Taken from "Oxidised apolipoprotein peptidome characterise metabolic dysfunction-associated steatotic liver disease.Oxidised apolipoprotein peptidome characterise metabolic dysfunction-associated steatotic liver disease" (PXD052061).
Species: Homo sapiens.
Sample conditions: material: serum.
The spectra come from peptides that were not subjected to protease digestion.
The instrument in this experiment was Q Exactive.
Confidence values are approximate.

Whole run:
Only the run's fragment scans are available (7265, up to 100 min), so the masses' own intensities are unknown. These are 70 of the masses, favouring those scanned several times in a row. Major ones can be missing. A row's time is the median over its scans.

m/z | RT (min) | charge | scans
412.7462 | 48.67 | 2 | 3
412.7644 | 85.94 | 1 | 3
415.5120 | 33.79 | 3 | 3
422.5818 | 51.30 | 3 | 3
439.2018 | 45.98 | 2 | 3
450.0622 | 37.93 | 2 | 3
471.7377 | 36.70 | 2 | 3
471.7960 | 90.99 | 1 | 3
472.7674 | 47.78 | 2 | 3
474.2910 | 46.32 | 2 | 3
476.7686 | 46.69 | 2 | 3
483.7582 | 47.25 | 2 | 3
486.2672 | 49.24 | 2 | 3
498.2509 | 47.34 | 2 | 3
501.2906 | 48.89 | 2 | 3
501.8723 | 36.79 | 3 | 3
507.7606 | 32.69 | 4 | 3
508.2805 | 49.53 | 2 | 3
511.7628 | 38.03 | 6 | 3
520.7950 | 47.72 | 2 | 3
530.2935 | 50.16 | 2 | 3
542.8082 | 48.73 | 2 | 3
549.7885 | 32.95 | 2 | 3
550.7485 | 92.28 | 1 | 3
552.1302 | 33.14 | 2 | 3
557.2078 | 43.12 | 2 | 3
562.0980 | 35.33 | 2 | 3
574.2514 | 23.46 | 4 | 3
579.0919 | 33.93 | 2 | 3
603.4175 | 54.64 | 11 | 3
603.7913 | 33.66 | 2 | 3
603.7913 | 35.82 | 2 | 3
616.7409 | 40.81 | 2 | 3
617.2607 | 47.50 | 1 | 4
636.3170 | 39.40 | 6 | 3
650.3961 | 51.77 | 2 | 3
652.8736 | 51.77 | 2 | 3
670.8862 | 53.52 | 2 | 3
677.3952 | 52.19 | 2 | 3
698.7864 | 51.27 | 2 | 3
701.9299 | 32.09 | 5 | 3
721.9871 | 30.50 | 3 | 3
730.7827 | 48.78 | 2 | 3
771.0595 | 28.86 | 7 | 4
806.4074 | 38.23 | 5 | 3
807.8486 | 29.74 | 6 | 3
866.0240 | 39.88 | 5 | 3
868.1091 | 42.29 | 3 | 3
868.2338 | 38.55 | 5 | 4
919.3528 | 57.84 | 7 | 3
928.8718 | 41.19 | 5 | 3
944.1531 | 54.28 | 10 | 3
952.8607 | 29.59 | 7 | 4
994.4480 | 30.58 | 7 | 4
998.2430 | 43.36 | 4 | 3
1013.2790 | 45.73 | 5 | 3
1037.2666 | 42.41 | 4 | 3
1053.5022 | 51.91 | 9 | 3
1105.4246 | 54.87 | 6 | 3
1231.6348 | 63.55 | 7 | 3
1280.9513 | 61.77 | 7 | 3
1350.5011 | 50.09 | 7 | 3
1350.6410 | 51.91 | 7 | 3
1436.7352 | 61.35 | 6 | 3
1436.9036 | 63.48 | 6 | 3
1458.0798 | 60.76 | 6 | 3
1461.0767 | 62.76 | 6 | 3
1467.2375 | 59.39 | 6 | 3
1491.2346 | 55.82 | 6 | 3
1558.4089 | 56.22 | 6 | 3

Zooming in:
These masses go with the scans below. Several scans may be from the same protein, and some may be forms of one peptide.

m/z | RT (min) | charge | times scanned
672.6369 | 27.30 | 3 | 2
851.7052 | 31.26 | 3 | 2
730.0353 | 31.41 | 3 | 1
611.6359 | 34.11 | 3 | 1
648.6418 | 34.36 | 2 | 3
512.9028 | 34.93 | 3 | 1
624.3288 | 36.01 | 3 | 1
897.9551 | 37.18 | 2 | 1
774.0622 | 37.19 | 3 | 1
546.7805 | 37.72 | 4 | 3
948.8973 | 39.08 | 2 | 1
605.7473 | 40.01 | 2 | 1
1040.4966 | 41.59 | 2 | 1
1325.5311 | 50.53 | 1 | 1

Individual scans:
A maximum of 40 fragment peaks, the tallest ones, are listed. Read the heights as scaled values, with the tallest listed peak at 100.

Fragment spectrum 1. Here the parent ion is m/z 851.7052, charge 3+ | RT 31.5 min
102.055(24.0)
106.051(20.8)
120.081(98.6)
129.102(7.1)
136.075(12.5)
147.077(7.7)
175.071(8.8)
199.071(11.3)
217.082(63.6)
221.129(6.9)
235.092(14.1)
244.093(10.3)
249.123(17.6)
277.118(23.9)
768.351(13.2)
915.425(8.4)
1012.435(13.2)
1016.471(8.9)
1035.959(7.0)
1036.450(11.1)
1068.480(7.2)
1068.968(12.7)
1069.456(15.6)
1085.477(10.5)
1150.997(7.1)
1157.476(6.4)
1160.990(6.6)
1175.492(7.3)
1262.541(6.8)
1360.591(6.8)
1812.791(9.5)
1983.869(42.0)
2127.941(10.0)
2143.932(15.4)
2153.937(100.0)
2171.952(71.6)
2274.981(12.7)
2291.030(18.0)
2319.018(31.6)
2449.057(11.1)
Plausible peptides:
1) SSSYSKQFTSSTSYNRGDSTFES - 0.99
From: Fibrinogen alpha chain (FGA, P02671)
Annotation: y(1) +S at 106.051, y(2) +E at 235.092, y(9) at 1012.435, y(10) +Y at 1175.492, y(11) +S at 1262.541, b(2) +SS at 175.071, b(7) at 768.351, b(8) +F at 915.425, b(9) +T at 1016.471, b(18) at 1983.869, b(19)^2+ +S at 1035.959, b(20) +T at 2171.952, b(21) +F at 2319.018, y(2)-H2O at 217.082, y(10)-H2O at 1157.476, y(20)-NH3 at 2274.981, y(22)-NH3 at 2449.057, b(3)-H2O at 244.093, b(10)-H2O at 1085.477, b(13)-H2O at 1360.591, b(20)-H2O at 2153.937, b(21)-H2O^2+ at 1150.997, a(2) at 147.077, a(21) at 2291.030, int. FT-CO at 221.129, int. FT at 249.123, int. FE at 277.118, imm E at 102.055, imm F at 120.081, imm Y at 136.075

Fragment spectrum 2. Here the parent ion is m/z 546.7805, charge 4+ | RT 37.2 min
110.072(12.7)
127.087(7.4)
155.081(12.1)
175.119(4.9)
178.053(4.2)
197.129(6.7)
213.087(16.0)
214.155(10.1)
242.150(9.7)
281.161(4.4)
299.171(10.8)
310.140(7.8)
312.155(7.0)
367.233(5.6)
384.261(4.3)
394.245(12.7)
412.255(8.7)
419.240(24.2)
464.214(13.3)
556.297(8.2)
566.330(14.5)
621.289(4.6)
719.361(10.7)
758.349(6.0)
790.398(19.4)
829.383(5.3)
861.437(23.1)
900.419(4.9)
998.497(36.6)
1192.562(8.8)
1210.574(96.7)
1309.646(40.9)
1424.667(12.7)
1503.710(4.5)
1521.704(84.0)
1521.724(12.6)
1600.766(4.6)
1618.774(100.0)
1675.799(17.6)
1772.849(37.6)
Plausible peptides:
1) QLGLPGPPDVPDHAAYHPFR - 0.99
From: Inter-alpha-trypsin inhibitor heavy chain H4 (ITIH4, Q14624)
Annotation: y(1) +R at 175.119, y(3) +PF at 419.240, y(4) +H at 556.297, y(5) +Y at 719.361, y(6) +A at 790.398, y(7) +A at 861.437, y(8) +H at 998.497, y(10) +PD at 1210.574, y(11) +V at 1309.646, y(12) +D at 1424.667, y(13) +P at 1521.724, y(14) +P at 1618.774, y(15) +G at 1675.799, y(16) +P at 1772.849, b(2) +QL at 242.150, b(3) +G at 299.171, b(4) +L at 412.255, b(6) +PG at 566.330, y(10)-H2O at 1192.562, y(13)-H2O at 1503.710, y(14)-H2O at 1600.766, b(3)-H2O at 281.161, b(4)-H2O at 394.245, a(2) at 214.155, a(4) at 384.261, int. PG-CO at 127.087, int. PG at 155.081, int. VP at 197.129, int. PD at 213.087, int. PPD at 310.140, int. PDV at 312.155, int. PGPPD at 464.214, int. PPDVPD at 621.289, imm H at 110.072

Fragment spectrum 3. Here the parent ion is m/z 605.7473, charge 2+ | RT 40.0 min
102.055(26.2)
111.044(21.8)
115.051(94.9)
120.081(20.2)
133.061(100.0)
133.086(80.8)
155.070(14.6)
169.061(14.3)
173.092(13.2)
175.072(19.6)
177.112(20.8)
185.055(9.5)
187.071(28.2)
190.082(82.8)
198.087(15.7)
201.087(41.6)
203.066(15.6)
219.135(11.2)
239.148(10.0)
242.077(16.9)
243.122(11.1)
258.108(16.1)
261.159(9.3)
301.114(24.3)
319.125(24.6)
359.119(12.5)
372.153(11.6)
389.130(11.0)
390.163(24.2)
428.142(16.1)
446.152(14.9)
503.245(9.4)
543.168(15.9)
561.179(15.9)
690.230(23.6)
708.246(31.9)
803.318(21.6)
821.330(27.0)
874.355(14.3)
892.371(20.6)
Plausible peptides:
1) DSGEGDFLAEGGG - 0.99
From: Fibrinogen alpha chain (FGA, P02671)
Annotation: y(2) +GG at 133.061, y(3) +G at 190.082, y(4) +E at 319.125, y(5) +A at 390.163, y(6) +L at 503.245, b(2) +DS at 203.066, b(4) +GE at 389.130, b(5) +G at 446.152, b(6) +D at 561.179, b(7) +F at 708.246, b(8) +L at 821.330, b(9) +A at 892.371, y(2)-H2O at 115.051, y(4)-H2O at 301.114, y(5)-H2O at 372.153, b(2)-H2O at 185.055, b(3)-H2O at 242.077, b(5)-H2O at 428.142, b(6)-H2O at 543.168, b(7)-H2O at 690.230, b(8)-H2O at 803.318, b(9)-H2O at 874.355, a(2) at 175.072, int. GE-H2O at 169.061, int. AE-CO at 173.092, int. GE at 187.071, int. AE at 201.087, int. AEG at 258.108, int. FL at 261.159, int. GEGD at 359.119, imm E at 102.055, imm F at 120.081

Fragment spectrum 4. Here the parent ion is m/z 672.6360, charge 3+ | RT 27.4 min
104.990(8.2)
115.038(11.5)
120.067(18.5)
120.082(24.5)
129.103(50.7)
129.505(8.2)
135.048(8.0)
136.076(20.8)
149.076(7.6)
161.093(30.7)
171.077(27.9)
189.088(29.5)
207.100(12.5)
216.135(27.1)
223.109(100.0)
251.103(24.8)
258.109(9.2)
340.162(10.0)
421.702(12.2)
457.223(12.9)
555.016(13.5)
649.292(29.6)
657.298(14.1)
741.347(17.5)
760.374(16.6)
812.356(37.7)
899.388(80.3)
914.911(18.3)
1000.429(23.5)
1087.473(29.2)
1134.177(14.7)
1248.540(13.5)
Plausible peptides:
1) SYSKQFTSSTSYNRGDST - 0.99
From: Fibrinogen alpha chain (FGA, P02671)
Annotation: y(1) +T at 120.067, y(2) +S at 207.100, y(6) at 649.292, y(7) +Y at 812.356, y(8) +S at 899.388, y(9) +T at 1000.429, y(10) +S at 1087.473, b(2) +SY at 251.103, b(6) at 741.347, b(7)^2+ +T at 421.702, y(2)-H2O at 189.088, a(2) at 223.109, int. SK at 216.135, imm F at 120.082, imm Y at 136.076

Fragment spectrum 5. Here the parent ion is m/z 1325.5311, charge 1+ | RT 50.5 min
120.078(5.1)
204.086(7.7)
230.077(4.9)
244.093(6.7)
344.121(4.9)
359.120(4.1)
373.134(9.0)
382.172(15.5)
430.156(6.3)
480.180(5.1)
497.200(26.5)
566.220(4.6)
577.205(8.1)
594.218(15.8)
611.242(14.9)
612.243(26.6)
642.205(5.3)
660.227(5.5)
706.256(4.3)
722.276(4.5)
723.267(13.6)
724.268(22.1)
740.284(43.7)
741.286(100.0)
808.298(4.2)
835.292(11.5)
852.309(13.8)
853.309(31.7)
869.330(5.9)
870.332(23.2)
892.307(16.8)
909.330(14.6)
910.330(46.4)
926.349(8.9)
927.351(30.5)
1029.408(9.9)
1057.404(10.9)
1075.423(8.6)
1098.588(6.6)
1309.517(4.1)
Plausible peptides:
1) [-17.0265]-QGVNDNEEGFFS - 0.99
From: Fibrinogen beta chain (FGB, P02675)
Annotation: b(4) at 382.172, b(5) +D at 497.200, b(6) +N at 611.242, b(7) +E at 740.284, b(8) +E at 869.330, b(9) +G at 926.349, b(6)-NH3 at 594.218, b(7)-H2O at 722.276, b(8)-NH3 at 852.309, b(9)-NH3 at 909.330, int. NDN at 344.121, int. DNE at 359.120, int. NEE at 373.134, int. NEEG at 430.156

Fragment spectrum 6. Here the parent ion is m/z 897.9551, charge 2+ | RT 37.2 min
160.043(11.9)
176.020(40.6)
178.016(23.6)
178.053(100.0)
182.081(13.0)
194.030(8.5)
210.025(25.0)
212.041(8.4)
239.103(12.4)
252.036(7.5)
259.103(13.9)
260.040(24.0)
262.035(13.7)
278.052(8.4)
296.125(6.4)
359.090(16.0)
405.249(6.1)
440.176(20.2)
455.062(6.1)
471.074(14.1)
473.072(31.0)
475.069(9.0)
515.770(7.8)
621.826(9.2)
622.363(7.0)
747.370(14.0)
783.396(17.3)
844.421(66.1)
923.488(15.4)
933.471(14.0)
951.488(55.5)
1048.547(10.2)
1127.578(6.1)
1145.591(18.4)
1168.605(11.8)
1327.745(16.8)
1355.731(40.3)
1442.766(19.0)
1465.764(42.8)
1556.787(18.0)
Plausible peptides:
1) EEAPSLRPAPPPISGGGY - 0.99
From: Fibrinogen beta chain (FGB, P02675)
Annotation: y(1) +Y at 182.081, y(2) +G at 239.103, y(3) +G at 296.125, y(5) +SG at 440.176, y(8) +PPI at 747.370, y(9) +P at 844.421, y(12) +RPA at 1168.605, y(15) +PSL at 1465.764, b(7) at 783.396, b(9) +PA at 951.488, b(10) +P at 1048.547, b(11) +P at 1145.591, b(12)^2+ +P at 621.826, b(13) +I at 1355.731, b(14) +S at 1442.766, b(16) +GG at 1556.787, b(9)-H2O at 933.471, b(10)-H2O^2+ at 515.770, b(11)-H2O at 1127.578, a(9) at 923.488, a(13) at 1327.745, int. SGGG at 259.103, int. PPPI at 405.249, int. PSLRPA at 622.363

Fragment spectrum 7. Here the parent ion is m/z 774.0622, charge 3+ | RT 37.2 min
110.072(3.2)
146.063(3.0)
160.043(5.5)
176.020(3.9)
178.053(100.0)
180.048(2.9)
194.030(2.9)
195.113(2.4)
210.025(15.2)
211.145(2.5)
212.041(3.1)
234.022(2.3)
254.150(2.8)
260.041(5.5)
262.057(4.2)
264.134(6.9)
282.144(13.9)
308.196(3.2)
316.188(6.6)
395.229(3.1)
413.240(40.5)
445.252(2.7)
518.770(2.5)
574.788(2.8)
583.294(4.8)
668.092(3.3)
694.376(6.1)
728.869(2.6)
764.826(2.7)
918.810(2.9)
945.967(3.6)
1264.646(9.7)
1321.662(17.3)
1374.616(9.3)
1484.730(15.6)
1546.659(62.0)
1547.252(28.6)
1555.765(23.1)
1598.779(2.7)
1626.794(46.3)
Plausible peptides:
1) QLRPEHFQEVGYAAPPSPPLS - 0.90
From: Extracellular matrix protein 1 (ECM1, Q16610)
Annotation: y(3) +PLS at 316.188, y(4) +P at 413.240, y(7) +PPS at 694.376, b(8)^2+ at 518.770, b(9)^2+ +E at 583.294, b(10) +V at 1264.646, b(11) +G at 1321.662, b(12) +Y at 1484.730, b(13) +A at 1555.765, b(14) +A at 1626.794, y(4)-H2O at 395.229, b(17)-NH3^2+ at 945.967, int. PPS-H2O at 264.134, int. PPS at 282.144, int. PPL at 308.196, imm H at 110.072

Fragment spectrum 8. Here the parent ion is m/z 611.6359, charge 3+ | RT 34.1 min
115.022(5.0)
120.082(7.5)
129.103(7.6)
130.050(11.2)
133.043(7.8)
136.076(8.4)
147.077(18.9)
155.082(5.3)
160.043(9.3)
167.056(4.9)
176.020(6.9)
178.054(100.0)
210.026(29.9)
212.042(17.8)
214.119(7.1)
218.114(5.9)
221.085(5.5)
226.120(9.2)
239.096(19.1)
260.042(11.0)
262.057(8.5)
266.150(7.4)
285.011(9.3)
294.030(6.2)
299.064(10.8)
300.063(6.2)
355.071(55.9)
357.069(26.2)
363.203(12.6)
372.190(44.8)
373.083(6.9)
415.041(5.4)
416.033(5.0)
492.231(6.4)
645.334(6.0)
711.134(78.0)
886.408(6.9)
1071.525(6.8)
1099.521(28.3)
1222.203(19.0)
Plausible peptides:
1) VNPFRPGDSEPPPAPGAQ - 0.90
From: Zyxin (ZYX, Q15942)
Annotation: y(1) +Q at 147.077, y(2) +A at 218.114, y(4) +PG at 372.190, b(2) +VN at 214.119, b(10) at 1099.521, y(1)-NH3 at 130.050, a(10) at 1071.525, imm F at 120.082

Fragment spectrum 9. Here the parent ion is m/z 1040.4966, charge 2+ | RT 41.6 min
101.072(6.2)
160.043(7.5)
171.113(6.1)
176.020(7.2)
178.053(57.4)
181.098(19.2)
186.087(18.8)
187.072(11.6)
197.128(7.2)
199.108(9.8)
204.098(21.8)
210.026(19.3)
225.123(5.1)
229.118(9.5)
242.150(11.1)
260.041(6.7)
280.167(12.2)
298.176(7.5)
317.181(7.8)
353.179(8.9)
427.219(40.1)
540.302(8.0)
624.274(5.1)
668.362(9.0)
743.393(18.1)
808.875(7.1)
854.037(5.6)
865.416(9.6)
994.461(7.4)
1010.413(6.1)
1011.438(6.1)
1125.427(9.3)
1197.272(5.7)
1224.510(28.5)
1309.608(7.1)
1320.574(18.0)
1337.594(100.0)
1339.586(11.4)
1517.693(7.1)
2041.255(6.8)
Plausible peptides:
1) VPPNNSNAAEDDLPTVELQG - 0.90
From: Coagulation factor XIII A chain (F13A1, P00488)
Annotation: y(2) +QG at 204.098, y(3) +L at 317.181, y(7) at 743.393, b(2) +VP at 197.128, b(9) at 865.416, b(10) +E at 994.461, b(12) +DD at 1224.510, b(13) +L at 1337.594, y(2)-H2O at 186.087, y(2)-NH3 at 187.072, b(13)-NH3 at 1320.574, b(15)-H2O at 1517.693, a(13) at 1309.608, int. PT-CO at 171.113, int. PT-H2O at 181.098, int. PT at 199.108, int. DL at 229.118, int. LQ at 242.150, int. PTV-H2O at 280.167, int. PTV at 298.176, int. DLPT at 427.219, int. PTVEL at 540.302, int. PPNNSN at 624.274, int. PTVELQ at 668.362, imm Q at 101.072

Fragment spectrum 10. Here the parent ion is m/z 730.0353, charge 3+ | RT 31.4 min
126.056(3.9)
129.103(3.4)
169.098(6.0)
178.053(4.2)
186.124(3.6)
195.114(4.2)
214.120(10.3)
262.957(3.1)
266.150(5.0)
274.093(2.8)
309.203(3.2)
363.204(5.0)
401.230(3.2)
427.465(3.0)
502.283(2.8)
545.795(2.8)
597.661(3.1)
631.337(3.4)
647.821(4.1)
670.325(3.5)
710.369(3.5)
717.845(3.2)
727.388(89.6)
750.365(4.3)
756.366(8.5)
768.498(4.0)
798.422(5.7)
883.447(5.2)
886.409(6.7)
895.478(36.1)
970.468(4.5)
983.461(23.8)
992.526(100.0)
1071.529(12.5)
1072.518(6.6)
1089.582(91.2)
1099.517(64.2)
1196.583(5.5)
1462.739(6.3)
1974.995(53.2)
Compared with scan 8, the neutral mass is about 355.20 Da heavier. Shared peaks include that scan's b(2) and b(10). Moved by the same mass: scan 8's y(1) to 502.283 (y(4) here), y(4) to 727.388 (y(7) here).
Plausible peptides:
1) VNPFRPGDSEPPPAPGAQRAQ - 0.90
From: Zyxin (ZYX, Q15942)
Annotation: y(4) at 502.283, y(7) +PGA at 727.388, y(8) +A at 798.422, y(9) +P at 895.478, y(10) +P at 992.526, y(11) +P at 1089.582, y(19) at 1974.995, b(2) +VN at 214.120, b(8) at 883.447, b(9) +S at 970.468, b(10) +E at 1099.517, b(11) +P at 1196.583, y(7)-NH3 at 710.369, a(2) at 186.124, a(10) at 1071.529, int. PA at 169.098, int. PP at 195.114, int. PPA at 266.150, int. PPPA at 363.204, int. PFR at 401.230

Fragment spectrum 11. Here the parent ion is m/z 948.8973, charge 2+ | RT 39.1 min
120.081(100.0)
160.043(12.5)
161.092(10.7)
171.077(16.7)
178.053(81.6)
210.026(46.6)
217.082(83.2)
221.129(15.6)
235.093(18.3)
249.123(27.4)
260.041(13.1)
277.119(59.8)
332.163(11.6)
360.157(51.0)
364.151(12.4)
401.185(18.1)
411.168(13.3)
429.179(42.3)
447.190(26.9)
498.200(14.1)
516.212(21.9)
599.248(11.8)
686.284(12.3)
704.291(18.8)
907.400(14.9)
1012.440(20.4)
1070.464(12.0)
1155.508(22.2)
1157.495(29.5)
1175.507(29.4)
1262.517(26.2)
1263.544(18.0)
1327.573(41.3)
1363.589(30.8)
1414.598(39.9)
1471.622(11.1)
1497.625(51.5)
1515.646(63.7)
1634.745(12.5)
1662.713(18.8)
Compared with scan 1, the neutral mass is about 656.31 Da lighter. Recurring here: that scan's y(2), y(9) and y(10). Moved by the same mass: scan 1's b(9) to 360.157 (b(3) here), b(18) to 1327.573 (b(12) here), b(20) to 1515.646 (b(14) here), b(21) to 1662.713 (b(15) here).
Plausible peptides:
1) [-17.0265]-QFTSSTSYNRGDSTFES - 0.99
From: Fibrinogen alpha chain (FGA, P02671)
Annotation: y(2) +ES at 235.093, y(9) at 1012.440, y(10) +Y at 1175.507, y(12) +TS at 1363.589, b(3) +[-17.0265]-QFT at 360.157, b(4) +S at 447.190, b(10) at 1155.508, b(12) +GD at 1327.573, b(13) +S at 1414.598, b(14) +T at 1515.646, b(15) +F at 1662.713, y(2)-H2O at 217.082, y(3)-H2O at 364.151, y(10)-H2O at 1157.495, b(4)-H2O at 429.179, b(5)-H2O at 516.212, b(7)-H2O at 704.291, b(14)-H2O at 1497.625, a(3) at 332.163, int. FT-CO at 221.129, int. FT at 249.123, int. FE at 277.119, imm F at 120.081

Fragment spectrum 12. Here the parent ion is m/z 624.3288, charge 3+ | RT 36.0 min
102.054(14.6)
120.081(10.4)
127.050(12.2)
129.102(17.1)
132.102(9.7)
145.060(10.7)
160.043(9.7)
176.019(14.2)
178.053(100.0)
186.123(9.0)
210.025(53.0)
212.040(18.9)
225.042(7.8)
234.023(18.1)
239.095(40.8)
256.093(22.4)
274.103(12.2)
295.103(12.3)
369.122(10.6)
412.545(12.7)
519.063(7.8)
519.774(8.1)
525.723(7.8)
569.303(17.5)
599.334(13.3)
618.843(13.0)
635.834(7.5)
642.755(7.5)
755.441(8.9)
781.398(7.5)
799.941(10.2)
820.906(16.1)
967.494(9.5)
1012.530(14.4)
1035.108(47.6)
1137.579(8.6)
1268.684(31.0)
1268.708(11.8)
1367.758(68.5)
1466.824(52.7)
Plausible peptides:
1) GSEMVVAGKLQDRGPDVL - 0.99
From: Inter-alpha-trypsin inhibitor heavy chain H4 (ITIH4, Q14624)
Annotation: y(1) +L at 132.102, y(9) at 1012.530, y(11)^2+ +GK at 599.334, y(12) +A at 1268.684, y(13) +V at 1367.758, y(14) +V at 1466.824, b(2) +GS at 145.060, b(3) +E at 274.103, b(16)^2+ at 820.906, b(2)-H2O at 127.050, b(3)-H2O at 256.093, imm E at 102.054

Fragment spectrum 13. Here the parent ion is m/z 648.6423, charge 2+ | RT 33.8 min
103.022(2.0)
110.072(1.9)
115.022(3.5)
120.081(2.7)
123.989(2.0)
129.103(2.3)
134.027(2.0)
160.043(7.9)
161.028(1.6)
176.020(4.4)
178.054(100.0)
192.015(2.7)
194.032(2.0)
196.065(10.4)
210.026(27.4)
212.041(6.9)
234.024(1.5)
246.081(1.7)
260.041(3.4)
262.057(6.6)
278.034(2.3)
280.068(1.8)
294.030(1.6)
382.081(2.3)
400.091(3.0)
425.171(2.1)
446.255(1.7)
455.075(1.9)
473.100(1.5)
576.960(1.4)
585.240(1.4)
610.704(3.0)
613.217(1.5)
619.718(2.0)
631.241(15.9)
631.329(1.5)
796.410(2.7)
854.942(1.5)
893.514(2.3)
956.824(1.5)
Plausible peptides: unknown

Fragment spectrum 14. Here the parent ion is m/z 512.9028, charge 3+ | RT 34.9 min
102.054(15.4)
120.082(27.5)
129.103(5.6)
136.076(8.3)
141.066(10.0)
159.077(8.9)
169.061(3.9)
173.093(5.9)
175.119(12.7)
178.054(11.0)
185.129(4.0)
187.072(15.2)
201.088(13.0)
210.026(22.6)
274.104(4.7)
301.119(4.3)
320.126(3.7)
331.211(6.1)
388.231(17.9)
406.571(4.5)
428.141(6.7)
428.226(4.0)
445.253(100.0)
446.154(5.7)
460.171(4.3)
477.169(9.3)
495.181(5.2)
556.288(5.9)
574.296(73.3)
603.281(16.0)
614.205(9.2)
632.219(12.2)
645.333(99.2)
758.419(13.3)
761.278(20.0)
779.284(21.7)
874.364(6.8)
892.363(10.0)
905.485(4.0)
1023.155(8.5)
Plausible peptides:
1) ADSGEGDFLAEGGGVR - 0.99
From: Fibrinogen alpha chain (FGA, P02671)
Annotation: y(1) +R at 175.119, y(3) +GV at 331.211, y(4) +G at 388.231, y(5) +G at 445.253, y(6) +E at 574.296, y(7) +A at 645.333, y(8) +L at 758.419, y(9) +F at 905.485, b(2) +AD at 187.072, b(3) +S at 274.104, b(5) +GE at 460.171, b(7) +GD at 632.219, b(8) +F at 779.284, b(9) +L at 892.363, y(5)-NH3 at 428.226, y(6)-H2O at 556.288, b(2)-H2O at 169.061, b(7)-H2O at 614.205, b(8)-H2O at 761.278, b(9)-H2O at 874.364, a(2) at 159.077, int. AE-CO at 173.093, int. LA at 185.129, int. AE at 201.088, int. GDF at 320.126, imm E at 102.054, imm F at 120.082

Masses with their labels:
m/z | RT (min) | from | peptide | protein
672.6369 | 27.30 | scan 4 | SYSKQFTSSTSYNRGDST | FGA
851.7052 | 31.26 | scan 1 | SSSYSKQFTSSTSYNRGDSTFES | FGA
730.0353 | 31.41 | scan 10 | VNPFRPGDSEPPPAPGAQRAQ | ZYX
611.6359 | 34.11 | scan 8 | VNPFRPGDSEPPPAPGAQ | ZYX
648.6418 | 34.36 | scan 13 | not assigned | -
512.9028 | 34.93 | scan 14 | ADSGEGDFLAEGGGVR | FGA
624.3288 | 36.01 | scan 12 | GSEMVVAGKLQDRGPDVL | ITIH4
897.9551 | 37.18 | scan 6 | EEAPSLRPAPPPISGGGY | FGB
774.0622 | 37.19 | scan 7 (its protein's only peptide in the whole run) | QLRPEHFQEVGYAAPPSPPLS | ECM1 (rests on one peptide)
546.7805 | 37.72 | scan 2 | QLGLPGPPDVPDHAAYHPFR | ITIH4
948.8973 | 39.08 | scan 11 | [-17.0265]-QFTSSTSYNRGDSTFES | FGA
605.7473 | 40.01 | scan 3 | DSGEGDFLAEGGG | FGA
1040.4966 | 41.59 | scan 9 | VPPNNSNAAEDDLPTVELQG | F13A1
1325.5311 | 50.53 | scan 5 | [-17.0265]-QGVNDNEEGFFS | FGB

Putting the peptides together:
- Scans 1, 3, 4, 11 and 14: 5 peptides of Fibrinogen alpha chain (FGA, P02671). These scans cover residues 20-35 and 576-598 of its 866 residues.
- Scans 2 and 12: 2 peptides of Inter-alpha-trypsin inhibitor heavy chain H4 (ITIH4, Q14624). These scans cover residues 488-505 and 669-688 of its 930 residues.
- Scans 5 and 6: 2 peptides of Fibrinogen beta chain (FGB, P02675). These scans cover residues 31-42 and 54-71 of its 491 residues.
- Scans 8 and 10: 2 peptides of Zyxin (ZYX, Q15942). These scans cover residues 36-56 of its 572 residues.